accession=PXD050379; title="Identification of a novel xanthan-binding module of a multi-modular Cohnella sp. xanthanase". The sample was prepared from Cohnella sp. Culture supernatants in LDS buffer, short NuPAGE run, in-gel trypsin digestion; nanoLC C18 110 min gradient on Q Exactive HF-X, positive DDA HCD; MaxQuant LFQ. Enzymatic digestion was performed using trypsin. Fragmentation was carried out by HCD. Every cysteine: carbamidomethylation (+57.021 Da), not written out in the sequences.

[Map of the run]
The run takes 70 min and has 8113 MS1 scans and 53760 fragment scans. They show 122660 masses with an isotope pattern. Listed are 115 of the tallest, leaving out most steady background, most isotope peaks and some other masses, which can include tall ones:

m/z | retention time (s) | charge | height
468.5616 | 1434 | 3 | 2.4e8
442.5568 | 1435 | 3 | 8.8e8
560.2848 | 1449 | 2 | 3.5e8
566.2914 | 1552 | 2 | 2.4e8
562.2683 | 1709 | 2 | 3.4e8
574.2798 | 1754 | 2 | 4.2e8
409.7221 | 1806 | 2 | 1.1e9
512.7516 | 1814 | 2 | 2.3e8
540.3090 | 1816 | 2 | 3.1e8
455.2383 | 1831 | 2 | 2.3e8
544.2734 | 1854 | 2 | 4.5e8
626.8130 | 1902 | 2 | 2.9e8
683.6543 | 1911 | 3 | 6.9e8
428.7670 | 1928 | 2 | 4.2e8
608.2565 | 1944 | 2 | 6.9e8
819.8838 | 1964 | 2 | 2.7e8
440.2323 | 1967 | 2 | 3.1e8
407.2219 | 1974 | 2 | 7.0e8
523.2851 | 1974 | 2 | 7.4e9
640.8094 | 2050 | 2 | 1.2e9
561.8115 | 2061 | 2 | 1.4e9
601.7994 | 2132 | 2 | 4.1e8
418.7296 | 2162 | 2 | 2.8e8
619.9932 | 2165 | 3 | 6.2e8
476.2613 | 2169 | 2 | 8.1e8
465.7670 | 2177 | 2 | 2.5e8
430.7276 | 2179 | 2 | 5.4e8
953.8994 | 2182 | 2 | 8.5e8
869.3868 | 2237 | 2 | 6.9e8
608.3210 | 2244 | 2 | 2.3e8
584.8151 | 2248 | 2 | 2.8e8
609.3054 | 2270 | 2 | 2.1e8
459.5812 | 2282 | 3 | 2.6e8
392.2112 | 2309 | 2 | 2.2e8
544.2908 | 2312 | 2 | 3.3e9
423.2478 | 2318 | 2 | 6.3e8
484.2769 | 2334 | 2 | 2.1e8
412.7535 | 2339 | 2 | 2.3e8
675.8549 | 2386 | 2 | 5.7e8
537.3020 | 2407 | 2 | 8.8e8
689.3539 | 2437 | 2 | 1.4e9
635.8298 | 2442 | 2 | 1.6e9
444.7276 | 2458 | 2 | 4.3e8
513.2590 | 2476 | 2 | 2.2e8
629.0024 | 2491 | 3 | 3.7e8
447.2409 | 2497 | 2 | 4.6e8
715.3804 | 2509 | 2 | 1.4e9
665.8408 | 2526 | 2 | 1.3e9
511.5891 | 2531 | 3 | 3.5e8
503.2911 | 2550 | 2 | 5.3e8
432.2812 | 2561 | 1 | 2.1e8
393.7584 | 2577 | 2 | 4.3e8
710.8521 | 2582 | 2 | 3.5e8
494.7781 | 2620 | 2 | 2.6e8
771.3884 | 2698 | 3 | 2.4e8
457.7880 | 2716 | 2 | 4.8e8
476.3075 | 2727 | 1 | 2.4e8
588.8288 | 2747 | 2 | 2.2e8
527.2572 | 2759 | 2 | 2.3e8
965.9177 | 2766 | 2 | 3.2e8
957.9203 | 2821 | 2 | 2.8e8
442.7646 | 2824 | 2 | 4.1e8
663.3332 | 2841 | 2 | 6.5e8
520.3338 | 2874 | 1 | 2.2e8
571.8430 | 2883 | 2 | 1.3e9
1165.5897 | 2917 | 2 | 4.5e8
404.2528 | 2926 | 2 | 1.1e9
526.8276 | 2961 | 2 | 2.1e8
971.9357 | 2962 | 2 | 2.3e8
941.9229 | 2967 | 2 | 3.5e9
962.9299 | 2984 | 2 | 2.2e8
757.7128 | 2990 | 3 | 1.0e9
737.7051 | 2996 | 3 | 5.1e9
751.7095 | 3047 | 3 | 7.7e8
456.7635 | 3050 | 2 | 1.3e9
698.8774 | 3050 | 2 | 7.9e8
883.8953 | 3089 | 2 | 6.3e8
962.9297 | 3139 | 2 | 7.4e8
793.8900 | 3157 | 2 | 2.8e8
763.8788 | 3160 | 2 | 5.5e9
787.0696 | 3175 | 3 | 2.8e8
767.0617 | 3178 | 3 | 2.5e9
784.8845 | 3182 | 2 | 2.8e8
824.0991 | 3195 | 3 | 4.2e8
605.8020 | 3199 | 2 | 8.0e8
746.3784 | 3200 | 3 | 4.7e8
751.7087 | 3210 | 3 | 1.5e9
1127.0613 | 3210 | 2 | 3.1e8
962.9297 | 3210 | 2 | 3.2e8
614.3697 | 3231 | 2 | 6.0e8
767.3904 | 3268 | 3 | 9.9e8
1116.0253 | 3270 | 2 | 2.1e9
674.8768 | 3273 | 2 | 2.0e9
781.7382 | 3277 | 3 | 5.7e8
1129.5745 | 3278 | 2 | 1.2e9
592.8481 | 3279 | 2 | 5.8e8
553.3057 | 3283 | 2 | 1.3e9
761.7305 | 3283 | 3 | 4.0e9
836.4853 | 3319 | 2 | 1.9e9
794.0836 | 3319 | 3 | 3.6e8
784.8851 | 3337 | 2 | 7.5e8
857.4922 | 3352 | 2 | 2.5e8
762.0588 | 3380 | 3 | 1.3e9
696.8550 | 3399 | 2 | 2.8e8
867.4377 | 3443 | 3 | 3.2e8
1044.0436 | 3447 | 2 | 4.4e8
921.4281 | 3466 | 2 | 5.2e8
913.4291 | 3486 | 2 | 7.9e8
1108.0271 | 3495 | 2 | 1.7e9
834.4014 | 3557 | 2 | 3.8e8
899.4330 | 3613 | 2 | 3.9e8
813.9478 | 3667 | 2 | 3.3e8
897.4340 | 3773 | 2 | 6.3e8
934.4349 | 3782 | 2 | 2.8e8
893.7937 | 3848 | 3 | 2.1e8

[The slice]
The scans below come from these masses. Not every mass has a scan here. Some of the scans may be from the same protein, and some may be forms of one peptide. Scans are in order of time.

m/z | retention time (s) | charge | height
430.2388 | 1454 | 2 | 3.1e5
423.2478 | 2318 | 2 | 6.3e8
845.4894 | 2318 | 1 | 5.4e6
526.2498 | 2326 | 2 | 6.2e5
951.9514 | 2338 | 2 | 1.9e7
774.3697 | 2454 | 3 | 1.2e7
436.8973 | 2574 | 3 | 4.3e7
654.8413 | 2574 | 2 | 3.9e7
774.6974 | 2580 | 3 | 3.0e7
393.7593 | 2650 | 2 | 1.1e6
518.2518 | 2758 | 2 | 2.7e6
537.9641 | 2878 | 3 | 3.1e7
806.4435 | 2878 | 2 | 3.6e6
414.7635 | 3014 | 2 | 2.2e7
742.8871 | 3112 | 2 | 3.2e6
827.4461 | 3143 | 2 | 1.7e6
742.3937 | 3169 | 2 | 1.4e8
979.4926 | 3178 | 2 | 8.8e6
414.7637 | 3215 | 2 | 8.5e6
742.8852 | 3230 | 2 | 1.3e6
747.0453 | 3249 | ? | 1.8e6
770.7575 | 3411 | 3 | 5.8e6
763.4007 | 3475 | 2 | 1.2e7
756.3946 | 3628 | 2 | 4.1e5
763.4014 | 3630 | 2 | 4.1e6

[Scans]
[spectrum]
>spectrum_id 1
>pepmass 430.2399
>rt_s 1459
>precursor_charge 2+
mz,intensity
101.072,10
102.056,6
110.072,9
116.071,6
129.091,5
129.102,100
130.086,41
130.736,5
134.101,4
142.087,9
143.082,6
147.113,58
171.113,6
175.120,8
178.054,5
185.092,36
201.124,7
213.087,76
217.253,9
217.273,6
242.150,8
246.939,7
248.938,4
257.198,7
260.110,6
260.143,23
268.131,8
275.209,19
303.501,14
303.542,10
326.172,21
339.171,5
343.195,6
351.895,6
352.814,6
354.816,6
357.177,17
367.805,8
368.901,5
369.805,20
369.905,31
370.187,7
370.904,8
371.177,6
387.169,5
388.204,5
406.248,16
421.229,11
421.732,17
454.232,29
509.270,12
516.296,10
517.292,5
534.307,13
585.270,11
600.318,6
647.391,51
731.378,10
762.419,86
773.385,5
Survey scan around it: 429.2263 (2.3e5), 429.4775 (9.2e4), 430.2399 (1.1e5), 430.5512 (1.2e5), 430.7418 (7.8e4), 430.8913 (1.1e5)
Peak assignments: 101.072: Imm-Q | 129.102: y1-H2O+ | 130.086: y1-NH3+ | 147.113: y1+ | 185.092: a2+ | 213.087: b2+ | 242.150: internal LQ | 257.198: y2-H2O+ | 260.143: internal MK | 275.209: y2+ | 326.172: b3+ | 357.177: internal DLQ | 388.204: internal QMK | 406.248: y3+ | 454.232: b4+ | 516.296: y4-H2O+ | 534.307: y4+ | 585.270: b5+ | 647.391: y5+ | 762.419: y6+
Interpretation: PDLQMKK
ID confidence: 99%
From: Peptide ABC transporter substrate-binding protein (KB449_21935, A0ABT6TL90, Cohnella hashimotonis)

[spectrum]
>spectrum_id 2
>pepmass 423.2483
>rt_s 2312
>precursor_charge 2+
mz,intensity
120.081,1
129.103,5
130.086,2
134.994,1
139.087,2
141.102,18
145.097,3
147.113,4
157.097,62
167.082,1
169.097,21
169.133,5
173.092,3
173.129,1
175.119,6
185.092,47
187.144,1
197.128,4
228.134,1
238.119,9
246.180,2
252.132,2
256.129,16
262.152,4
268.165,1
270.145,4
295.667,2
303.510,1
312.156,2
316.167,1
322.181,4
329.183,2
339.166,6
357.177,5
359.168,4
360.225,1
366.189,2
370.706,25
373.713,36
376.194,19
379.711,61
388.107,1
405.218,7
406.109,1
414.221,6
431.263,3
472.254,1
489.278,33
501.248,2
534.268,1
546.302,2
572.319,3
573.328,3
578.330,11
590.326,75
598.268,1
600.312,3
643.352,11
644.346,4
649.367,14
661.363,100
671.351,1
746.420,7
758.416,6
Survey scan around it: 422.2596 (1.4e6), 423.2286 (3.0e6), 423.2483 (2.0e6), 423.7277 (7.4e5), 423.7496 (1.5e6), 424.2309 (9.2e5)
Peak assignments: 120.081: Imm-F | 129.103: y1-H2O+ | 130.086: y1-NH3+ | 147.113: y1+ | 169.133: a2+ | 197.128: b2+ | 246.180: y2+ | 268.165: b3+ | 360.225: y3+ | 373.713: y7++ | 431.263: y4+ | 572.319: a6+ | 578.330: y5+ | 600.312: b6+ | 649.367: y6+ | 746.420: y7+
Interpretation: VPAFANVK
ID confidence: 90%
From: Peptide ABC transporter substrate-binding protein (KB449_21935, A0ABT6TL90, Cohnella hashimotonis)

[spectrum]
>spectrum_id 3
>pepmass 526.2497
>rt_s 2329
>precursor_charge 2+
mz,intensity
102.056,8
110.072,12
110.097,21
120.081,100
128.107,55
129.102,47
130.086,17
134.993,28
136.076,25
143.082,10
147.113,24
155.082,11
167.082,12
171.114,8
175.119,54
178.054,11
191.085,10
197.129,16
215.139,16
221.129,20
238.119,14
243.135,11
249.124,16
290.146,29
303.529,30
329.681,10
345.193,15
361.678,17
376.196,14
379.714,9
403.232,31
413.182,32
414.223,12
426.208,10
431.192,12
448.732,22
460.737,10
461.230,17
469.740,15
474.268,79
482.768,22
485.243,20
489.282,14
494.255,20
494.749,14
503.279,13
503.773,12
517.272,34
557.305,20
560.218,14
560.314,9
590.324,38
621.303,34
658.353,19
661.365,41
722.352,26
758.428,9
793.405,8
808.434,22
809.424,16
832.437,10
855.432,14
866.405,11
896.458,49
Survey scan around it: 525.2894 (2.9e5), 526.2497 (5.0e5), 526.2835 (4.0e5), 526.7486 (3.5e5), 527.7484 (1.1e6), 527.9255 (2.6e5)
Peak assignments: 120.081: Imm-F | 155.082: a2+ | 175.119: y1+ | 290.146: y2+ | 329.681: y6-CH4SO++ | 361.678: y6++ | 403.232: y3+ | 413.182: b4-H2O+ | 426.208: y7-H2O++ | 431.192: b4+ | 474.268: y4+ | 557.305: y5-CH4SO+ | 560.218: b5-H2O+ | 621.303: y5+ | 658.353: y6-CH4SO+ | 722.352: y6+
Interpretation: [Gln->pyro-Glu]-QAFTM[Oxidation]AIDR
ID confidence: 99%
From: Peptide ABC transporter substrate-binding protein (KB449_21935, A0ABT6TL90, Cohnella hashimotonis)

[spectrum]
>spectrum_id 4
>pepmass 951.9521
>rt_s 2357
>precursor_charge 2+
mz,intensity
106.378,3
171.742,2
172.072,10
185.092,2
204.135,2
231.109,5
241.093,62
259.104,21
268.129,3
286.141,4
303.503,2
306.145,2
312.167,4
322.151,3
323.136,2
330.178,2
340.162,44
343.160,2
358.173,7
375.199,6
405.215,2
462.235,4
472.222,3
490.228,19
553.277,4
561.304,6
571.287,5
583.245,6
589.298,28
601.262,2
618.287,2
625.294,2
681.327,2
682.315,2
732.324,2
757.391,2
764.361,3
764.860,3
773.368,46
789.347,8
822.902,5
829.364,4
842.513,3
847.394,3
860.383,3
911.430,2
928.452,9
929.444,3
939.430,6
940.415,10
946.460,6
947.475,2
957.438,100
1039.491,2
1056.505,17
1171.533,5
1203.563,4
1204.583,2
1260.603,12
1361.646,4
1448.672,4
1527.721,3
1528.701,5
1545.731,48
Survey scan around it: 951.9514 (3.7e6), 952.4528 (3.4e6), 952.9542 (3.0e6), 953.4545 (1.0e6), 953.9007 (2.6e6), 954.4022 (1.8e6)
Peak assignments: 172.072: b2+ | 185.092: internal PS | 204.135: y2+ | 231.109: a3+ | 241.093: b3-H2O+ | 259.104: b3+ | 268.129: internal PST-H2O | 286.141: internal PST | 306.145: internal TGF | 330.178: a4+ | 340.162: b4-H2O+ | 343.160: internal PSTG | 358.173: b4+ | 375.199: y4+ | 405.215: internal TGFV | 490.228: y5+ | 583.245: internal PAGNQD | 589.298: internal PSTGFV | 601.262: y6-NH3+ | 618.287: y6+ | 625.294: b7-H2O+ | 681.327: y14++ | 682.315: b8-H2O+ | 732.324: y7+ | 764.361: y16-H2O++ | 764.860: y16-NH3++ | 773.368: y16++ | 789.347: y8+ | 822.902: y17++ | 847.394: b9+ | 860.383: y9+ | 928.452: b10-H2O+ | 929.444: b10-NH3+ | 939.430: y10-H2O+ | 940.415: y10-NH3+ | 946.460: b10+ | 957.438: y10+ | 1056.505: y11+ | 1260.603: y13+ | 1361.646: y14+ | 1448.672: y15+ | 1527.721: y16-H2O+ | 1528.701: b16+ | 1545.731: y16+
Interpretation: NGSVPSTGFVPAGNQDGNGK
ID confidence: 99%
From: Peptide ABC transporter substrate-binding protein (KB449_21935, A0ABT6TL90, Cohnella hashimotonis)

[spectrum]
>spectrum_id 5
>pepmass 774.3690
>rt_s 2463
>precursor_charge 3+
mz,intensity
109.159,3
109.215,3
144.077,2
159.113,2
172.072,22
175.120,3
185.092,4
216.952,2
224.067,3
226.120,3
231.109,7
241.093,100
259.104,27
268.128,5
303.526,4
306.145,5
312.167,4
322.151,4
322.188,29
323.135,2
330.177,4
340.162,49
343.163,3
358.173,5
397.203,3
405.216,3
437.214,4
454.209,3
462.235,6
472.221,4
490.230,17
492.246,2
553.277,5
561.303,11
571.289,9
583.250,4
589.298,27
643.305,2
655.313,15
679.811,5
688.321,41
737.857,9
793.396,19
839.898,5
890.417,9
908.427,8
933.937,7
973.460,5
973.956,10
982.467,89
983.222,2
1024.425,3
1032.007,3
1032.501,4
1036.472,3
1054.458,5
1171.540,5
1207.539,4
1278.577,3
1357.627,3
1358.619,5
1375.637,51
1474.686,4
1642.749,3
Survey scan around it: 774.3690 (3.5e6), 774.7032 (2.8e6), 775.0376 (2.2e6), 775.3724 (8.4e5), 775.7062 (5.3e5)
Compared with scan 4, the neutral mass is about 418.20 Da heavier. The peaks in common include that scan's b2+, b3+ and b4+. Moved by the same mass: that scan's y4+ to 793.396 (y7+ here), y5+ to 908.427 (y8+ here), y6+ to 1036.472 (y9+ here), y8+ to 1207.539 (y11+ here), y9+ to 1278.577 (y12+ here).
Peak assignments: 144.077: a2+ | 172.072: b2+ | 175.120: y1+ | 185.092: internal PS | 226.120: internal PAG | 231.109: a3+ | 241.093: b3-H2O+ | 259.104: b3+ | 306.145: internal TGF | 322.188: y2+ | 330.177: a4+ | 340.162: b4-H2O+ | 343.163: internal PSTG | 358.173: b4+ | 397.203: y7++ | 405.216: internal TGFV | 437.214: y3+ | 490.230: internal PSTGF | 583.250: internal PAGNQD | 589.298: internal PSTGFV | 643.305: b7+ | 679.811: y13-NH3++ | 688.321: y13++ | 737.857: y14++ | 793.396: y7+ | 839.898: y16++ | 890.417: y17++ | 908.427: y8+ | 933.937: y18++ | 973.460: y19-H2O++ | 973.956: y19-NH3++ | 982.467: y19++ | 1032.007: y20++ | 1032.501: y20++ M+1 | 1036.472: y9+ | 1207.539: y11+ | 1278.577: y12+ | 1357.627: y13-H2O+ | 1358.619: y13-NH3+ | 1375.637: y13+ | 1474.686: y14+
Interpretation: NGSVPSTGFVPAGNQDGNGKDFR
ID confidence: 99%
From: Peptide ABC transporter substrate-binding protein (KB449_21935, A0ABT6TL90, Cohnella hashimotonis)

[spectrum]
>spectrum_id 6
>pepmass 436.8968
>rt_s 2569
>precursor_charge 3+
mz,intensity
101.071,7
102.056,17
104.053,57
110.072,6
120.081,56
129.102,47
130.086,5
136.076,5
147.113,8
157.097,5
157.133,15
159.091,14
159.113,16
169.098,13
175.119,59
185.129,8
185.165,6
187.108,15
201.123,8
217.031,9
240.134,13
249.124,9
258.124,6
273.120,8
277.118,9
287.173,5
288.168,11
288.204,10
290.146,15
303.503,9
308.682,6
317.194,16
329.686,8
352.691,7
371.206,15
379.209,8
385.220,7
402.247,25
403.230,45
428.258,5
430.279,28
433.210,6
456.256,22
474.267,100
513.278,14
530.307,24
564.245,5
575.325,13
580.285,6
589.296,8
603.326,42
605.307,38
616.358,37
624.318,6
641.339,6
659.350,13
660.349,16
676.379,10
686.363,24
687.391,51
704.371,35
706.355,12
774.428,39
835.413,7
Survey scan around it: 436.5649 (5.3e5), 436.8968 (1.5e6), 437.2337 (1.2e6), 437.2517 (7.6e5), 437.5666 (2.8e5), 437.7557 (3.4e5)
Relative to scan 3, this peptide measures about 257.18 Da heavier. Shared peaks include that scan's y1+, y2+, y3+ and y4+.
Peak assignments: 104.053: Imm-M | 120.081: Imm-F | 157.133: internal AI-CO | 175.119: y1+ | 185.129: internal AI | 249.124: internal FT | 273.120: y2-NH3+ | 290.146: y2+ | 352.691: b6++ | 385.220: b3+ | 403.230: y3+ | 428.258: a4+ | 456.256: b4+ | 474.267: y4+ | 603.326: b5+ | 605.307: y5+ | 676.379: a6+ | 686.363: b6-H2O+ | 704.371: b6+ | 706.355: y6+ | 835.413: b7+
Interpretation: VRQ[Deamidated]AFTMAIDR
ID confidence: 85%
From: Peptide ABC transporter substrate-binding protein (KB449_21935, A0ABT6TL90, Cohnella hashimotonis)

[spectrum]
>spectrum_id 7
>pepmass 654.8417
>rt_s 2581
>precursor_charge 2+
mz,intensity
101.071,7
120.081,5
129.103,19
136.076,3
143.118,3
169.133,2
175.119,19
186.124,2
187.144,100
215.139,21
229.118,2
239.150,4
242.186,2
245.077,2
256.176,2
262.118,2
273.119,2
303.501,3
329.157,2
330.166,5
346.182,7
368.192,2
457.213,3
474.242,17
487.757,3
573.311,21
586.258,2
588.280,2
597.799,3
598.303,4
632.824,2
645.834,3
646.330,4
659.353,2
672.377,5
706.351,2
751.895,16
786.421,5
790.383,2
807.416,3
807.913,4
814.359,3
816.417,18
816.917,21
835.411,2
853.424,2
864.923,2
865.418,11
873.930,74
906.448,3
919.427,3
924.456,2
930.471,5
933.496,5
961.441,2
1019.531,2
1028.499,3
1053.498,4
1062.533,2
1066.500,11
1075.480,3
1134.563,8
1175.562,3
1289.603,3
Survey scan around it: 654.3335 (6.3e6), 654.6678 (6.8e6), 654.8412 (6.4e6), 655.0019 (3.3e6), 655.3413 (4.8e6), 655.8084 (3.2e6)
Same neutral mass as scan 6, in a different charge state and at about the same time. Shared peaks include scan 6's b7+, y1+ and y6+.
Peak assignments: 120.081: Imm-F | 175.119: y1+ | 239.150: b2-NH3+ | 256.176: b2+ | 273.119: y2-NH3+ | 368.192: b3-NH3+ | 588.280: y5-NH3+ | 645.834: precursor-H2O++ | 646.330: precursor-NH3++ | 706.351: y6+ | 807.416: a7+ | 835.411: b7+ | 853.424: y7+ | 906.448: b8+ | 924.456: y8+ | 1019.531: b9+ | 1053.498: y9+ | 1134.563: b10+
Interpretation: VRQ[Deamidated]AFTMAIDR
ID confidence: 90%
From: Peptide ABC transporter substrate-binding protein (KB449_21935, A0ABT6TL90, Cohnella hashimotonis)

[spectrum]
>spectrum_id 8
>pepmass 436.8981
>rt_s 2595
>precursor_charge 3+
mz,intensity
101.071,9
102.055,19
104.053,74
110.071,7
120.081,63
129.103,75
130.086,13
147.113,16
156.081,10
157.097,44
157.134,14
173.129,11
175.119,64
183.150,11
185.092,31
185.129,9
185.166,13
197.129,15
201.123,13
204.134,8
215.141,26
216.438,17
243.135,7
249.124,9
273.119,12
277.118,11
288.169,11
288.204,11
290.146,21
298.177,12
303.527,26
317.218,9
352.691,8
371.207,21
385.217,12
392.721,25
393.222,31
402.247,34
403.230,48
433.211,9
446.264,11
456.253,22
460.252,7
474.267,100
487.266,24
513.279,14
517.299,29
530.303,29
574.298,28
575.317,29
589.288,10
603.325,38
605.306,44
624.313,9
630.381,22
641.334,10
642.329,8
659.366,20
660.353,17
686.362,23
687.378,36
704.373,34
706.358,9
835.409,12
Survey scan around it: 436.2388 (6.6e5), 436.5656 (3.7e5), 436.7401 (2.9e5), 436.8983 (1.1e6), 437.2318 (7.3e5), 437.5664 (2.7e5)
Same neutral mass as scan 7, in a different charge state and at about the same time. Recurring here: scan 7's b7+, y1+ and y6+.
Peak assignments: 104.053: Imm-M | 120.081: Imm-F | 175.119: y1+ | 273.119: y2-NH3+ | 290.146: y2+ | 352.691: b6++ | 385.217: b3+ | 403.230: y3+ | 456.253: b4+ | 474.267: y4+ | 603.325: b5+ | 605.306: y5+ | 686.362: b6-H2O+ | 704.373: b6+ | 706.358: y6+ | 835.409: b7+
Interpretation: VRQ[Deamidated]AFTMAIDR
ID confidence: 98%
From: Peptide ABC transporter substrate-binding protein (KB449_21935, A0ABT6TL90, Cohnella hashimotonis)

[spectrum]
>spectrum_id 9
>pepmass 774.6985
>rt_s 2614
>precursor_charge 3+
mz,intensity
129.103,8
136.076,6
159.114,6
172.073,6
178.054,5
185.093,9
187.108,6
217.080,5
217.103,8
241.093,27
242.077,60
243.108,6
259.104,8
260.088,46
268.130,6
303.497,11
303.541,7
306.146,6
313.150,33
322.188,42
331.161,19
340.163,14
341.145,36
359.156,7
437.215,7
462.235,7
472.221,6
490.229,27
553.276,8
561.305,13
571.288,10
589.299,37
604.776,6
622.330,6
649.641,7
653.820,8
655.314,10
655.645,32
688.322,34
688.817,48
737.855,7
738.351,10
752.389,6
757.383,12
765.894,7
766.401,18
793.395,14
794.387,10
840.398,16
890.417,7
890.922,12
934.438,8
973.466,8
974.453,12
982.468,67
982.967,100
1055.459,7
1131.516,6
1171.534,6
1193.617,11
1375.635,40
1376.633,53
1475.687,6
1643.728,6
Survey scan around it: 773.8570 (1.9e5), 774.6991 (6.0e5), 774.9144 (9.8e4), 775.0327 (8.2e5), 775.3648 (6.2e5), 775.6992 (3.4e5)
Peak assignments: 159.114: internal SV-CO | 172.073: b2+ | 185.093: internal PS | 187.108: internal SV | 241.093: b3-H2O+ | 242.077: b3-NH3+ | 259.104: b3+ | 306.146: internal TGF | 322.188: y2+ | 340.163: b4-H2O+ | 341.145: b4-NH3+ | 437.215: y3+ | 490.229: internal PSTGF | 589.299: internal PSTGFV | 604.776: y11++ | 622.330: y5+ | 688.817: y13++ | 738.351: y14++ | 793.395: y7+ | 840.398: y16++ | 890.417: y8-H2O+ | 890.922: y17++ | 934.438: y18++ | 974.453: y19-NH3++ | 982.967: y19++ | 1376.633: y13+ | 1475.687: y14+
Interpretation: NGSVPSTGFVPAGN[Deamidated]QDGNGKDFR
ID confidence: 40%
Competing matches: NGSVPSTGFVPAGNQ[Deamidated]DGNGKDFR, 30%; NGSVPSTGFVPAGNQDGN[Deamidated]GKDFR, 20%
Too few site-determining ions to place the modification firmly.
From: Peptide ABC transporter substrate-binding protein (KB449_21935, A0ABT6TL90, Cohnella hashimotonis)

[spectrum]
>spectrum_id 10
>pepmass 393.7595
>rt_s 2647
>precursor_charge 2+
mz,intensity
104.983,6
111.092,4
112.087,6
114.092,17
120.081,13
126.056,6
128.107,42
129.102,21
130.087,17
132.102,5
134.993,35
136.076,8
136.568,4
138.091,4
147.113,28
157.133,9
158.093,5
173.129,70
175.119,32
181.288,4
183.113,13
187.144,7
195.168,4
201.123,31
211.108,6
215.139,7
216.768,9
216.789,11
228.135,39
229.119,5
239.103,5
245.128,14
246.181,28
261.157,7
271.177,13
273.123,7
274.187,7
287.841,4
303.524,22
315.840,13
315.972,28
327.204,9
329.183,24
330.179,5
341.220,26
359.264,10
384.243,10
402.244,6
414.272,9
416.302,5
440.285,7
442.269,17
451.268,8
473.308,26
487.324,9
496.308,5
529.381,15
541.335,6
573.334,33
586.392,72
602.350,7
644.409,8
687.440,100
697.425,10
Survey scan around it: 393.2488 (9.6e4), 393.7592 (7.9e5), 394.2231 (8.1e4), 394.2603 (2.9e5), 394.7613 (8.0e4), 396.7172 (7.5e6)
Peak assignments: 129.102: y1-H2O+ | 130.087: y1-NH3+ | 147.113: y1+ | 173.129: a2+ | 183.113: b2-H2O+ | 201.123: b2+ | 246.181: y2+ | 327.204: internal NIV | 329.183: internal TLN | 341.220: internal LNI | 359.264: y3+ | 440.285: internal LNIV | 442.269: internal TLNI | 473.308: y4+ | 541.335: b5+ | 586.392: y5+ | 687.440: y6+
Interpretation: VTLNIVK
ID confidence: 90%
Competing matches: VTINLVK, 5%
Mass alone cannot separate the I and L versions.
From: Peptide ABC transporter substrate-binding protein (KB449_21935, A0ABT6TL90, Cohnella hashimotonis)

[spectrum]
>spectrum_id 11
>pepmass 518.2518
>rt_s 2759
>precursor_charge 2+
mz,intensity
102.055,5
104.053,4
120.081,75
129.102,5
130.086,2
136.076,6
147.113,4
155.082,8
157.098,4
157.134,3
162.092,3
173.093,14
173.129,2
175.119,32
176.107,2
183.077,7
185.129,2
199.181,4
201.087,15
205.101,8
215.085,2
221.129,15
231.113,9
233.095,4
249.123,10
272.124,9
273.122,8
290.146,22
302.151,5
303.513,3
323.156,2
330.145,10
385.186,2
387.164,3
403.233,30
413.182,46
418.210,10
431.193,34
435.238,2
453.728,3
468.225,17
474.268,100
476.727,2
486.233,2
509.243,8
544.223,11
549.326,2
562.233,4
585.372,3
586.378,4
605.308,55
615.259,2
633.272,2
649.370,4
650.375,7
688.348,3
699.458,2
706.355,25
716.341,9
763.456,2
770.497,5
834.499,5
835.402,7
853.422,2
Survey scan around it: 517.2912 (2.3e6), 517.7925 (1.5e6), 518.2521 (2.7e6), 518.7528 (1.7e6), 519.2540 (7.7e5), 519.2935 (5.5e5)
Against scan 3, this peptide measures about 16.00 Da lighter. The peaks in common include scan 3's b4+, y1+, y2+, y3+ and y4+. Moved by the same mass: scan 3's y5+ to 605.308, y6+ to 706.355.
Peak assignments: 104.053: Imm-M | 120.081: Imm-F | 155.082: a2+ | 157.134: internal AI-CO | 175.119: y1+ | 183.077: b2+ | 185.129: internal AI | 205.101: internal TM-CO | 215.085: internal TM-H2O | 221.129: internal FT-CO | 231.113: internal FT-H2O | 233.095: internal TM | 249.123: internal FT | 273.122: y2-NH3+ | 290.146: y2+ | 302.151: a3+ | 330.145: b3+ | 403.233: y3+ | 413.182: b4-H2O+ | 418.210: y7-H2O++ | 431.193: b4+ | 453.728: y8-H2O++ | 474.268: y4+ | 509.243: precursor-H2O++ | 544.223: b5-H2O+ | 562.233: b5+ | 605.308: y5+ | 615.259: b6-H2O+ | 633.272: b6+ | 688.348: y6-H2O+ | 706.355: y6+ | 853.422: y7+
Interpretation: [Gln->pyro-Glu]-QAFTMAIDR
ID confidence: 99%
From: Peptide ABC transporter substrate-binding protein (KB449_21935, A0ABT6TL90, Cohnella hashimotonis)

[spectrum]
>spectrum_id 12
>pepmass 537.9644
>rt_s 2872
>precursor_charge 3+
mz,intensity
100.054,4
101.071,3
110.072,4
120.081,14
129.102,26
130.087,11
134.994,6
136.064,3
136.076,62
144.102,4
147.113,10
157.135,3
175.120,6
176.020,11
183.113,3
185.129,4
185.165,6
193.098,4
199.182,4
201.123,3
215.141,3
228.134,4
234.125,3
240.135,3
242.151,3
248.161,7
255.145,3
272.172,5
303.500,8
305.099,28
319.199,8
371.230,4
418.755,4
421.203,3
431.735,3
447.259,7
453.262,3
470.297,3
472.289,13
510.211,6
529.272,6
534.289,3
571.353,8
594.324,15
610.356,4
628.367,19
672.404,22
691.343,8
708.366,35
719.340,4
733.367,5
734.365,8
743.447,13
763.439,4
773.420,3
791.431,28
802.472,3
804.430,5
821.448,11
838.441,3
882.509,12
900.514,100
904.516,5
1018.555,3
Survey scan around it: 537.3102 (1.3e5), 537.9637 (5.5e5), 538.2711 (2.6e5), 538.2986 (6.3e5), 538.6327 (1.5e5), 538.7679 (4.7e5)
Peak assignments: 101.071: Imm-Q | 120.081: Imm-F | 129.102: y1-H2O+ | 130.087: y1-NH3+ | 136.076: Imm-Y | 147.113: y1+ | 183.113: internal VT-H2O | 201.123: internal VT | 228.134: internal LN | 240.135: b2-H2O+ | 248.161: y2+ | 319.199: y3+ | 371.230: b3+ | 447.259: y4+ | 470.297: b4+ | 571.353: b5+ | 594.324: y5+ | 610.356: b6-H2O+ | 628.367: b6+ | 691.343: y6-NH3+ | 708.366: y6+ | 763.439: a7+ | 773.420: b7-H2O+ | 791.431: b7+ | 804.430: y7-NH3+ | 821.448: y7+ | 904.516: b8+ | 1018.555: b9+
Interpretation: KELVTGYLNFQATK
ID confidence: 99%
From: Peptide ABC transporter substrate-binding protein (KB449_21935, A0ABT6TL90, Cohnella hashimotonis)

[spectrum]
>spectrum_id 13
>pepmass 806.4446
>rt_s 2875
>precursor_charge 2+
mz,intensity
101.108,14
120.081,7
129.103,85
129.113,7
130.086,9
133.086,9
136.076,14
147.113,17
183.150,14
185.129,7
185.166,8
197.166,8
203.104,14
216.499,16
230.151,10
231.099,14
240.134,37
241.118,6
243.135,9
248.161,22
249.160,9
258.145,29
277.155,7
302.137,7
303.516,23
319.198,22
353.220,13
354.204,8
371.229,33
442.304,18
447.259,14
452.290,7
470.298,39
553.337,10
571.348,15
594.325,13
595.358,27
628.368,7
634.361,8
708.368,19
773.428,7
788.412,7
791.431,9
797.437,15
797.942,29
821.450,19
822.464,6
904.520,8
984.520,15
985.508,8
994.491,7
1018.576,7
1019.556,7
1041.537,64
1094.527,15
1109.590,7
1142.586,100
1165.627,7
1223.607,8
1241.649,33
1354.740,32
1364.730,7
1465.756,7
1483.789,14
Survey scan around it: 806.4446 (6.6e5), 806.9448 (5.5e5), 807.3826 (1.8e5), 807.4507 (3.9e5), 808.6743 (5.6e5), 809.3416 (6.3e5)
Same neutral mass as scan 12, in a different charge state and at about the same time. The peaks in common include scan 12's b8+, y1+, y2+, y3+, y4+, y5+, y6+ and y7+.
Peak assignments: 101.108: a1+ | 120.081: Imm-F | 129.103: y1-H2O+ | 130.086: y1-NH3+ | 136.076: Imm-Y | 147.113: y1+ | 230.151: a2+ | 240.134: b2-H2O+ | 241.118: b2-NH3+ | 243.135: internal EL | 248.161: y2+ | 249.160: internal YL-CO | 258.145: b2+ | 277.155: internal YL | 319.198: y3+ | 353.220: b3-H2O+ | 354.204: b3-NH3+ | 371.229: b3+ | 442.304: a4+ | 447.259: y4+ | 452.290: b4-H2O+ | 470.298: b4+ | 553.337: b5-H2O+ | 571.348: b5+ | 594.325: y5+ | 628.368: b6+ | 708.368: y6+ | 773.428: b7-H2O+ | 791.431: b7+ | 797.437: precursor-H2O++ | 797.942: precursor-H2O++ M+1 | 821.450: y7+ | 904.520: b8+ | 984.520: y8+ | 1041.537: y9+ | 1142.586: y10+ | 1165.627: b10+ | 1241.649: y11+ | 1354.740: y12+ | 1364.730: b12+ | 1483.789: y13+
Interpretation: KELVTGYLNFQATK
ID confidence: 99%
From: Peptide ABC transporter substrate-binding protein (KB449_21935, A0ABT6TL90, Cohnella hashimotonis)

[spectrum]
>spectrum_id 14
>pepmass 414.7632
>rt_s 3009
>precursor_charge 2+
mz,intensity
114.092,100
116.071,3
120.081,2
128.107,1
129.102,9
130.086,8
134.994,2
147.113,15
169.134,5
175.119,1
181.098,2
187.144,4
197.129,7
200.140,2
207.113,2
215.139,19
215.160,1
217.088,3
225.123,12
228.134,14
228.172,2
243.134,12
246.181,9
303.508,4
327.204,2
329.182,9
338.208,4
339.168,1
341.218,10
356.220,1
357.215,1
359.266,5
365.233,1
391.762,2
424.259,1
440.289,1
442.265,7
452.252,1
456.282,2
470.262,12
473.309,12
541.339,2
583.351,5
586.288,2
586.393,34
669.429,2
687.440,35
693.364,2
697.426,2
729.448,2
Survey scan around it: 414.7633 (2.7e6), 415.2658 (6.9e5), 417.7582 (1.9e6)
Against scan 10, this peptide measures about 42.01 Da heavier. Recurring here: scan 10's y1+, y2+, y3+, y4+, y5+ and y6+. Moved by the same mass: scan 10's b2+ to 243.134, b5+ to 583.351.
Peak assignments: 114.092: a1+ | 129.102: y1-H2O+ | 130.086: y1-NH3+ | 147.113: y1+ | 200.140: internal LN-CO | 215.139: a2+ | 225.123: b2-H2O+ | 228.134: internal LN | 228.172: y2-H2O+ | 243.134: b2+ | 246.181: y2+ | 327.204: internal NIV | 329.182: internal TLN | 338.208: b3-H2O+ | 341.218: internal LNI | 356.220: b3+ | 359.266: y3+ | 440.289: internal LNIV | 442.265: a4+ | 452.252: b4-H2O+ | 456.282: y4-NH3+ | 470.262: b4+ | 473.309: y4+ | 583.351: b5+ | 586.393: y5+ | 669.429: y6-H2O+ | 687.440: y6+
Interpretation: [Acetyl]-VTLNIVK
ID confidence: 80%
Competing matches: [Acetyl]-VTINLVK, 10%
Mass alone cannot separate the I and L versions.
From: Peptide ABC transporter substrate-binding protein (KB449_21935, A0ABT6TL90, Cohnella hashimotonis)

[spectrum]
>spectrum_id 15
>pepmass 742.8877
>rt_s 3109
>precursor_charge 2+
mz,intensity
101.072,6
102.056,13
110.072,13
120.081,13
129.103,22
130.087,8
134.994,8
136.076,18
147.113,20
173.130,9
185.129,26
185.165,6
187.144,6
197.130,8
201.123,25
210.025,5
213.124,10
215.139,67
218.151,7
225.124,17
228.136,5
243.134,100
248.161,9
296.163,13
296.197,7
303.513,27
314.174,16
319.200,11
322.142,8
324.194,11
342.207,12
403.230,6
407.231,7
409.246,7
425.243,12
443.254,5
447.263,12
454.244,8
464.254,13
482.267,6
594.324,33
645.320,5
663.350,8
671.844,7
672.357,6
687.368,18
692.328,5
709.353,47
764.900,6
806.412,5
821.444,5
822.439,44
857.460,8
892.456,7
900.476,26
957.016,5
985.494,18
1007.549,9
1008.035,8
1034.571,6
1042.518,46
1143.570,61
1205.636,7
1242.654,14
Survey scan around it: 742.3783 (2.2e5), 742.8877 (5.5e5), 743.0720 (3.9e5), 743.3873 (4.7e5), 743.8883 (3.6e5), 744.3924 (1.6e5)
Against scan 12, this peptide measures about 127.11 Da lighter. Shared peaks include scan 12's y1+, y2+, y3+, y4+ and y5+.
Peak assignments: 101.072: Imm-Q | 102.056: a1+ | 120.081: Imm-F | 129.103: y1-H2O+ | 130.087: y1-NH3+ | 136.076: Imm-Y | 147.113: y1+ | 173.130: internal VT-CO | 201.123: internal VT | 215.139: a2+ | 225.124: b2-H2O+ | 243.134: b2+ | 248.161: y2+ | 319.200: y3+ | 322.142: internal TGY | 324.194: b3-H2O+ | 342.207: b3+ | 425.243: b4-H2O+ | 443.254: b4+ | 447.263: y4+ | 482.267: b5-H2O+ | 594.324: y5+ | 645.320: b6-H2O+ | 692.328: y6-NH3+ | 709.353: y6+ | 822.439: y7+ | 985.494: y8+ | 1042.518: y9+ | 1143.570: y10+ | 1242.654: y11+
Interpretation: ELVTGYLN[Deamidated]FQATK
ID confidence: 98%
From: Peptide ABC transporter substrate-binding protein (KB449_21935, A0ABT6TL90, Cohnella hashimotonis)

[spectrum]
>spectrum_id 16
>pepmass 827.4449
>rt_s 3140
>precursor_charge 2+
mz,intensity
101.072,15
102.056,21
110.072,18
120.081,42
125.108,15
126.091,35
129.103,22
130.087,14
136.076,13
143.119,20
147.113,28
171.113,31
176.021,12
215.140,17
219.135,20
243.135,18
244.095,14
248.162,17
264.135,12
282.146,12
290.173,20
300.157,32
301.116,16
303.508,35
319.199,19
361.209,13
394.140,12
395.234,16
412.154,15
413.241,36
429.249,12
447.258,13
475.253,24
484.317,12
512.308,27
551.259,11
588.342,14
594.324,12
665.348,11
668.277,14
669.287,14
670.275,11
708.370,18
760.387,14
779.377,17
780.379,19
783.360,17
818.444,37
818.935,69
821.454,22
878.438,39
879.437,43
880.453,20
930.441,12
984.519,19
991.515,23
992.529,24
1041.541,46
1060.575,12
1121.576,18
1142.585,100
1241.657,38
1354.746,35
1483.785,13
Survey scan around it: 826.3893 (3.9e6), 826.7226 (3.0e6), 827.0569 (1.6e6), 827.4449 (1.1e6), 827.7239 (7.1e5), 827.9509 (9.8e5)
Relative to scan 13, this peptide measures about 42.00 Da heavier. The peaks in common include scan 13's y6+, y7+, y8+, y9+, y10+, y11+, y12+ and y13+. Moved by the same mass: scan 13's b3+ to 413.241, b4+ to 512.308.
Peak assignments: 101.072: Imm-Q | 102.056: Imm-E | 120.081: Imm-F | 129.103: y1-H2O+ | 130.087: y1-NH3+ | 136.076: Imm-Y | 143.119: a1+ | 147.113: y1+ | 171.113: b1+ | 215.140: internal EL-CO | 243.135: internal EL | 248.162: y2+ | 282.146: b2-H2O+ | 300.157: b2+ | 319.199: y3+ | 395.234: b3-H2O+ | 413.241: b3+ | 429.249: y4-H2O+ | 447.258: y4+ | 484.317: a4+ | 512.308: b4+ | 594.324: y5+ | 708.370: y6+ | 818.444: precursor-H2O++ | 818.935: precursor-NH3++ | 821.454: y7+ | 984.519: y8+ | 1041.541: y9+ | 1060.575: b9+ | 1142.585: y10+ | 1241.657: y11+ | 1354.746: y12+ | 1483.785: y13+
Interpretation: [Acetyl]-KELVTGYLNFQATK
ID confidence: 90%
From: Peptide ABC transporter substrate-binding protein (KB449_21935, A0ABT6TL90, Cohnella hashimotonis)

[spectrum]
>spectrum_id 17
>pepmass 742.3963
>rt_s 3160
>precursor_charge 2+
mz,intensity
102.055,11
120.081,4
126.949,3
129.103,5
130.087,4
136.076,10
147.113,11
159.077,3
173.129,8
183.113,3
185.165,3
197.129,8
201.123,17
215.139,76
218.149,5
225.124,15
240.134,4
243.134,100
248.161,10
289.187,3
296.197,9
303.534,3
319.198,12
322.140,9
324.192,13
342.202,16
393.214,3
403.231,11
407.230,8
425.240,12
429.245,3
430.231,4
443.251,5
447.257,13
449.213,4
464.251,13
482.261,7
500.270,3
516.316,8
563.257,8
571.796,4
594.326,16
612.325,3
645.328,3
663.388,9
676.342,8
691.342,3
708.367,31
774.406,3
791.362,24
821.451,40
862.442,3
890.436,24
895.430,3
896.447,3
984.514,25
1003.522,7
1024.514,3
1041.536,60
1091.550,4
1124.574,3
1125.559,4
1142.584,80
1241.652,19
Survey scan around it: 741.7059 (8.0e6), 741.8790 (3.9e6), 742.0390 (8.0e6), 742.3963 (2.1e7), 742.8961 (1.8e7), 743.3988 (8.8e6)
Compared with scan 15, this peptide measures about 0.98 Da lighter. Shared peaks include that scan's b2+, b3+, b4+, y1+, y2+, y3+, y4+ and y5+. Shifted by that mass: that scan's y6+ to 708.367, y7+ to 821.451, y8+ to 984.514, y9+ to 1041.536, y10+ to 1142.584.
Peak assignments: 102.055: a1+ | 120.081: Imm-F | 129.103: y1-H2O+ | 130.087: y1-NH3+ | 136.076: Imm-Y | 147.113: y1+ | 159.077: internal TG | 173.129: internal VT-CO | 183.113: internal VT-H2O | 201.123: internal VT | 215.139: a2+ | 225.124: b2-H2O+ | 243.134: b2+ | 248.161: y2+ | 319.198: y3+ | 322.140: internal TGY | 324.192: b3-H2O+ | 342.202: b3+ | 425.240: b4-H2O+ | 429.245: y4-H2O+ | 430.231: y4-NH3+ | 443.251: b4+ | 447.257: y4+ | 482.261: b5-H2O+ | 500.270: b5+ | 571.796: y10++ | 594.326: y5+ | 612.325: y11-H2O++ | 645.328: b6-H2O+ | 691.342: y6-NH3+ | 708.367: y6+ | 821.451: y7+ | 984.514: y8+ | 1024.514: y9-NH3+ | 1041.536: y9+ | 1124.574: y10-H2O+ | 1125.559: y10-NH3+ | 1142.584: y10+ | 1241.652: y11+
Interpretation: ELVTGYLNFQATK
ID confidence: 99%
From: Peptide ABC transporter substrate-binding protein (KB449_21935, A0ABT6TL90, Cohnella hashimotonis)

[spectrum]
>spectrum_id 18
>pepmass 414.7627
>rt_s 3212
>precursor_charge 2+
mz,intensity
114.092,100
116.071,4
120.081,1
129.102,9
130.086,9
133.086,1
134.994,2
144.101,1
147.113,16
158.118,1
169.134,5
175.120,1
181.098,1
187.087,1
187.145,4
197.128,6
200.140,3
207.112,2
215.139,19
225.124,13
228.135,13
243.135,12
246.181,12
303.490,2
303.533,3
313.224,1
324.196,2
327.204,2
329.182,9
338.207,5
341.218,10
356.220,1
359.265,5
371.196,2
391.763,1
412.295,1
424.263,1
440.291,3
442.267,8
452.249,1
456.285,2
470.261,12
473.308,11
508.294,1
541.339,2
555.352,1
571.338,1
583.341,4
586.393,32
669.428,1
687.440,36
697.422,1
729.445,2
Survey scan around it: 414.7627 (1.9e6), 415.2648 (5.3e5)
Relative to scan 10, this peptide measures about 42.01 Da heavier. Recurring here: that scan's y1+, y2+, y3+, y4+, y5+ and y6+. Shifted by that mass: that scan's b2+ to 243.135, b5+ to 583.341.
Peak assignments: 114.092: a1+ | 129.102: y1-H2O+ | 130.086: y1-NH3+ | 147.113: y1+ | 200.140: internal LN-CO | 215.139: a2+ | 225.124: b2-H2O+ | 228.135: internal LN | 243.135: b2+ | 246.181: y2+ | 327.204: internal NIV | 329.182: internal TLN | 338.207: b3-H2O+ | 341.218: internal LNI | 356.220: b3+ | 359.265: y3+ | 442.267: a4+ | 452.249: b4-H2O+ | 456.285: y4-NH3+ | 470.261: b4+ | 473.308: y4+ | 555.352: a5+ | 583.341: b5+ | 586.393: y5+ | 669.428: y6-H2O+ | 687.440: y6+
Interpretation: [Acetyl]-VTLNIVK
ID confidence: 80%
Competing matches: [Acetyl]-VTINLVK, 10%
Mass alone cannot separate the I and L versions.
From: Peptide ABC transporter substrate-binding protein (KB449_21935, A0ABT6TL90, Cohnella hashimotonis)

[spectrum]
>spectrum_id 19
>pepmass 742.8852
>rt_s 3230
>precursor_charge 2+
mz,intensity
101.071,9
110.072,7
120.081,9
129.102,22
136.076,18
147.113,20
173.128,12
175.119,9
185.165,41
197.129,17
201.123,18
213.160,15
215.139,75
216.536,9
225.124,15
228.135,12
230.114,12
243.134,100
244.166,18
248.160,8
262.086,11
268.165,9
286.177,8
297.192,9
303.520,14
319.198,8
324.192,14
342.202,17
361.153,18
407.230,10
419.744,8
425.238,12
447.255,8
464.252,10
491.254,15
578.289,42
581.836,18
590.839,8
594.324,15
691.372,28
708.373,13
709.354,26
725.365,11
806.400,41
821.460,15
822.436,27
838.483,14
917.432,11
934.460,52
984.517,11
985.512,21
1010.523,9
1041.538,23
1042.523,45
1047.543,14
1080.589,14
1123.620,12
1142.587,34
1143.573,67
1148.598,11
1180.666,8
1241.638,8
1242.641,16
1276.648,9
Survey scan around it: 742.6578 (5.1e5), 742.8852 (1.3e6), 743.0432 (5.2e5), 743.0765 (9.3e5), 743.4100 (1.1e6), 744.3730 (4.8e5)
The same precursor as scan 15, but 2 min later. Shared peaks include that scan's y4+, y5+, y6+, y7+, y8+, y9+, y10+ and y11+.
Peak assignments: 101.071: Imm-Q | 120.081: Imm-F | 129.102: y1-H2O+ | 136.076: Imm-Y | 147.113: y1+ | 173.128: internal VT-CO | 185.165: internal LV-CO | 201.123: internal VT | 213.160: internal LV | 215.139: a2+ | 225.124: b2-H2O+ | 243.134: b2+ | 248.160: y2+ | 319.198: y3+ | 324.192: b3-H2O+ | 342.202: b3+ | 425.238: b4-H2O+ | 447.255: y4+ | 594.324: y5+ | 709.354: y6+ | 822.436: y7+ | 985.512: y8+ | 1042.523: y9+ | 1143.573: y10+ | 1242.641: y11+
Interpretation: ELVTGYLN[Deamidated]FQATK
ID confidence: 95%
From: Peptide ABC transporter substrate-binding protein (KB449_21935, A0ABT6TL90, Cohnella hashimotonis)

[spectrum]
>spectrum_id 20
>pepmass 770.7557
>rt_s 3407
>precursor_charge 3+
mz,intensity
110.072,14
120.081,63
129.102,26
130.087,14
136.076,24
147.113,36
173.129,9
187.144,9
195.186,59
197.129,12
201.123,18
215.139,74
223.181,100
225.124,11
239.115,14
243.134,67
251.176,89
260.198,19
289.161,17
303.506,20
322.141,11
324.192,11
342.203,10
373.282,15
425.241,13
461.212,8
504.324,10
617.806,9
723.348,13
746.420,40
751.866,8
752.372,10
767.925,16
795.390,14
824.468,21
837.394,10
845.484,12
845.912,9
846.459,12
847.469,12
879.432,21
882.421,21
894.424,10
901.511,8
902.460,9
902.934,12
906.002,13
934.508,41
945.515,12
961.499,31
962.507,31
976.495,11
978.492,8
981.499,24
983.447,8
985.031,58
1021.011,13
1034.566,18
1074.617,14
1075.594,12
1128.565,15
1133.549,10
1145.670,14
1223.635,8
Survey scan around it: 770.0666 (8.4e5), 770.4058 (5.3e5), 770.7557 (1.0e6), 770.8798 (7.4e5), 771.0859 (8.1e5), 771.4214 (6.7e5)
Relative to scan 17, the neutral mass is about 826.47 Da heavier. Shared peaks include scan 17's b2+, b3+ and y1+. Moved by the same mass, divided by the ion's charge: that scan's y3+ to 1145.670 (y11+ here), y10++ to 985.031 (y18++ here).
Peak assignments: 120.081: Imm-F | 129.102: y1-H2O+ | 130.087: y1-NH3+ | 136.076: Imm-Y | 147.113: y1+ | 173.129: internal VT-CO | 197.129: internal VP | 201.123: internal VT | 215.139: a2+ | 225.124: b2-H2O+ | 243.134: b2+ | 322.141: internal TGY | 324.192: b3-H2O+ | 342.203: b3+ | 425.241: b4-H2O+ | 461.212: internal NFQA | 746.420: y7+ | 767.925: y14++ | 824.468: y15++ | 845.484: y8+ | 906.002: y16++ | 934.508: y17++ | 985.031: y18++ | 1034.566: y19++ | 1145.670: y11+
Interpretation: ELVTGYLNFQATKVPAFANVK
ID confidence: 99%
From: Peptide ABC transporter substrate-binding protein (KB449_21935, A0ABT6TL90, Cohnella hashimotonis)

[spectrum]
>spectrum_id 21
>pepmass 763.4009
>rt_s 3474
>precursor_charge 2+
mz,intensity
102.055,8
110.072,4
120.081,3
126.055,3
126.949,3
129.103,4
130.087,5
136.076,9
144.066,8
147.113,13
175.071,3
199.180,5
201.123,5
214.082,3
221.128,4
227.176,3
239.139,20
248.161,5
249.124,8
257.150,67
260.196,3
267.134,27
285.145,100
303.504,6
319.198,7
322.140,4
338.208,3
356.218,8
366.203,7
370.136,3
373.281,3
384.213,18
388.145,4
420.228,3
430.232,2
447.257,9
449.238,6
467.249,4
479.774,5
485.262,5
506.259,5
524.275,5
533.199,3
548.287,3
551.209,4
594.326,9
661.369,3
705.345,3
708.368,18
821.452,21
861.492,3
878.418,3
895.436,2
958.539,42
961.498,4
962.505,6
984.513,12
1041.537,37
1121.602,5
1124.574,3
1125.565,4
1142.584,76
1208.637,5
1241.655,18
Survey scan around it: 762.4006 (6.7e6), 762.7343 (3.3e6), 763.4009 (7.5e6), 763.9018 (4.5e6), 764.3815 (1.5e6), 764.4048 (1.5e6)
Compared with scan 17, this peptide measures about 42.01 Da heavier. Recurring here: that scan's y4+, y5+, y6+, y7+, y8+, y9+, y10+ and y11+. Shifted by that mass: that scan's b2+ to 285.145, b3+ to 384.213, b4+ to 485.262.
Peak assignments: 102.055: Imm-E | 120.081: Imm-F | 129.103: y1-H2O+ | 130.087: y1-NH3+ | 136.076: Imm-Y | 144.066: a1+ | 147.113: y1+ | 201.123: internal VT | 248.161: y2+ | 257.150: a2+ | 267.134: b2-H2O+ | 285.145: b2+ | 319.198: y3+ | 322.140: internal TGY | 356.218: a3+ | 366.203: b3-H2O+ | 384.213: b3+ | 430.232: y4-NH3+ | 447.257: y4+ | 467.249: b4-H2O+ | 485.262: b4+ | 524.275: b5-H2O+ | 594.326: y5+ | 705.345: b6+ | 708.368: y6+ | 821.452: y7+ | 984.513: y8+ | 1041.537: y9+ | 1124.574: y10-H2O+ | 1125.565: y10-NH3+ | 1142.584: y10+ | 1241.655: y11+
Interpretation: [Acetyl]-ELVTGYLNFQATK
ID confidence: 60%
From: Peptide ABC transporter substrate-binding protein (KB449_21935, A0ABT6TL90, Cohnella hashimotonis), if the peptide is right

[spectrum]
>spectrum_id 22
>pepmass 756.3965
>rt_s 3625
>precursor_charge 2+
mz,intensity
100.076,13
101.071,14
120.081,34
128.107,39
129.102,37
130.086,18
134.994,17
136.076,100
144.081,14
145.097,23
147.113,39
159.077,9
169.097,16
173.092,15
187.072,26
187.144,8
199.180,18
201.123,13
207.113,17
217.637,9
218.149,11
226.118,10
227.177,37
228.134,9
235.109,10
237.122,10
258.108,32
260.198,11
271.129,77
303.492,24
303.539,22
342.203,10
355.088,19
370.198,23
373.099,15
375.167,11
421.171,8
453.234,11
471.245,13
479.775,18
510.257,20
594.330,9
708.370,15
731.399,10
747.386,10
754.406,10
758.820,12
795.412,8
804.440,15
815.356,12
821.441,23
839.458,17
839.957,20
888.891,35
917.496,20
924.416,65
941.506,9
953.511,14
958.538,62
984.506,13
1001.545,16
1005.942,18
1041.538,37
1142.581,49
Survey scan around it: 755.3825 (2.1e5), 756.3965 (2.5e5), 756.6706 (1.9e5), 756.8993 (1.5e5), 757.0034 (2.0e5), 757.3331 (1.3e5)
Against scan 17, the neutral mass is about 28.00 Da heavier. The peaks in common include that scan's y1+, y5+, y6+, y7+, y8+, y9+ and y10+. Shifted by that mass: scan 17's b2+ to 271.129, b3+ to 370.198, b4+ to 471.245.
Peak assignments: 101.071: Imm-Q | 120.081: Imm-F | 129.102: y1-H2O+ | 130.086: y1-NH3+ | 136.076: Imm-Y | 147.113: y1+ | 271.129: b2+ | 342.203: a3+ | 370.198: b3+ | 453.234: b4-H2O+ | 471.245: b4+ | 510.257: b5-H2O+ | 594.330: y5+ | 708.370: y6+ | 747.386: precursor-H2O++ | 821.441: y7+ | 984.506: y8+ | 1041.538: y9+ | 1142.581: y10+
Interpretation: [Formyl]-ELVTGYLNFQATK
ID confidence: 85%
From: Peptide ABC transporter substrate-binding protein (KB449_21935, A0ABT6TL90, Cohnella hashimotonis)

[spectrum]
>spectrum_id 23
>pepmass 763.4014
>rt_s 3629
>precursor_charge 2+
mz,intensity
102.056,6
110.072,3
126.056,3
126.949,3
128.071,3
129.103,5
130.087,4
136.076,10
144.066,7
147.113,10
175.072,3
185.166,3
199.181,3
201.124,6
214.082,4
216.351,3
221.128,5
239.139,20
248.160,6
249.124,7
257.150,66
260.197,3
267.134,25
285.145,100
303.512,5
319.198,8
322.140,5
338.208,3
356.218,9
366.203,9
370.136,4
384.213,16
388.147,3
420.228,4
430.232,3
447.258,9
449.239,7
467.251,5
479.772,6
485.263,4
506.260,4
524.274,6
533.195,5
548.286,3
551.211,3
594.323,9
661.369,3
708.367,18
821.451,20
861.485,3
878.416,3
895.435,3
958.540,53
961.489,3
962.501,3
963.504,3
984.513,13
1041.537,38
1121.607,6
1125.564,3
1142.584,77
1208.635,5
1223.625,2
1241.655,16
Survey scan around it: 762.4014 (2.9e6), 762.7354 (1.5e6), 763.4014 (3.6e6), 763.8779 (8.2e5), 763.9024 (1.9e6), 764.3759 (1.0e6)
Relative to scan 17, this peptide measures about 42.01 Da heavier. The peaks in common include scan 17's y4+, y5+, y6+, y7+, y8+, y9+, y10+ and y11+. Shifted by that mass: that scan's b2+ to 285.145, b3+ to 384.213, b4+ to 485.263.
Peak assignments: 102.056: Imm-E | 129.103: y1-H2O+ | 130.087: y1-NH3+ | 136.076: Imm-Y | 144.066: a1+ | 147.113: y1+ | 201.124: internal VT | 248.160: y2+ | 257.150: a2+ | 267.134: b2-H2O+ | 285.145: b2+ | 319.198: y3+ | 322.140: internal TGY | 356.218: a3+ | 366.203: b3-H2O+ | 384.213: b3+ | 430.232: y4-NH3+ | 447.258: y4+ | 467.251: b4-H2O+ | 485.263: b4+ | 524.274: b5-H2O+ | 594.323: y5+ | 708.367: y6+ | 821.451: y7+ | 984.513: y8+ | 1041.537: y9+ | 1125.564: y10-NH3+ | 1142.584: y10+ | 1241.655: y11+
Interpretation: [Acetyl]-ELVTGYLNFQATK
ID confidence: 60%
From: Peptide ABC transporter substrate-binding protein (KB449_21935, A0ABT6TL90, Cohnella hashimotonis), if the peptide is right

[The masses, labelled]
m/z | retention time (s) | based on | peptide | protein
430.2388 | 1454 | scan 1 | PDLQMKK | Peptide ABC transporter substrate-binding protein (A0ABT6TL90)
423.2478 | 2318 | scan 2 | VPAFANVK | Peptide ABC transporter substrate-binding protein (A0ABT6TL90)
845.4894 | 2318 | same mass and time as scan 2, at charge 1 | VPAFANVK | Peptide ABC transporter substrate-binding protein (A0ABT6TL90)
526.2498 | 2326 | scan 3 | [Gln->pyro-Glu]-QAFTM[Oxidation]AIDR | Peptide ABC transporter substrate-binding protein (A0ABT6TL90)
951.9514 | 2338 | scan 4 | NGSVPSTGFVPAGNQDGNGK | Peptide ABC transporter substrate-binding protein (A0ABT6TL90)
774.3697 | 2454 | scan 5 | NGSVPSTGFVPAGNQDGNGKDFR | Peptide ABC transporter substrate-binding protein (A0ABT6TL90)
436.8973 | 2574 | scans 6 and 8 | VRQ[Deamidated]AFTMAIDR | Peptide ABC transporter substrate-binding protein (A0ABT6TL90)
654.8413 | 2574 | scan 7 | VRQ[Deamidated]AFTMAIDR | Peptide ABC transporter substrate-binding protein (A0ABT6TL90)
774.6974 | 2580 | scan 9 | NGSVPSTGFVPAGN[Deamidated]QDGNGKDFR (site uncertain) | Peptide ABC transporter substrate-binding protein (A0ABT6TL90)
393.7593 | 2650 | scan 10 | VTLNIVK | Peptide ABC transporter substrate-binding protein (A0ABT6TL90)
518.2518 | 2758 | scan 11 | [Gln->pyro-Glu]-QAFTMAIDR | Peptide ABC transporter substrate-binding protein (A0ABT6TL90)
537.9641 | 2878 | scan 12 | KELVTGYLNFQATK | Peptide ABC transporter substrate-binding protein (A0ABT6TL90)
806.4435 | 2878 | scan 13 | KELVTGYLNFQATK | Peptide ABC transporter substrate-binding protein (A0ABT6TL90)
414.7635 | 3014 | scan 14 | [Acetyl]-VTLNIVK (I or L uncertain) | Peptide ABC transporter substrate-binding protein (A0ABT6TL90)
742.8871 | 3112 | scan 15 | ELVTGYLN[Deamidated]FQATK | Peptide ABC transporter substrate-binding protein (A0ABT6TL90)
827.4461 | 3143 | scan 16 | [Acetyl]-KELVTGYLNFQATK | Peptide ABC transporter substrate-binding protein (A0ABT6TL90)
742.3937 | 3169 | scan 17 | ELVTGYLNFQATK | Peptide ABC transporter substrate-binding protein (A0ABT6TL90)
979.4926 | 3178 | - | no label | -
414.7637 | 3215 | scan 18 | [Acetyl]-VTLNIVK (I or L uncertain) | Peptide ABC transporter substrate-binding protein (A0ABT6TL90)
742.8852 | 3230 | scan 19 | ELVTGYLN[Deamidated]FQATK | Peptide ABC transporter substrate-binding protein (A0ABT6TL90)
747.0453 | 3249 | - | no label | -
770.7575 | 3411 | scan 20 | ELVTGYLNFQATKVPAFANVK | Peptide ABC transporter substrate-binding protein (A0ABT6TL90)
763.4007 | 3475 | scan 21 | [Acetyl]-ELVTGYLNFQATK (uncertain) | Peptide ABC transporter substrate-binding protein (A0ABT6TL90), if the peptide is right
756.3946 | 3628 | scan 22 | [Formyl]-ELVTGYLNFQATK | Peptide ABC transporter substrate-binding protein (A0ABT6TL90)
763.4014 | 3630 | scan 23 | [Acetyl]-ELVTGYLNFQATK (uncertain) | Peptide ABC transporter substrate-binding protein (A0ABT6TL90), if the peptide is right

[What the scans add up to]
- Scans 1, 2, 3, 4, 5, 6, 7, 8, 9, 10, 11, 12, 13, 14, 15, 16, 17, 18, 19, 20 and 22: 10 peptides of Peptide ABC transporter substrate-binding protein (KB449_21935, A0ABT6TL90, Cohnella hashimotonis). These scans cover residues 270-276, 307-345 and 355-377 of its 565 residues. Scans 21 and 23 may belong here too.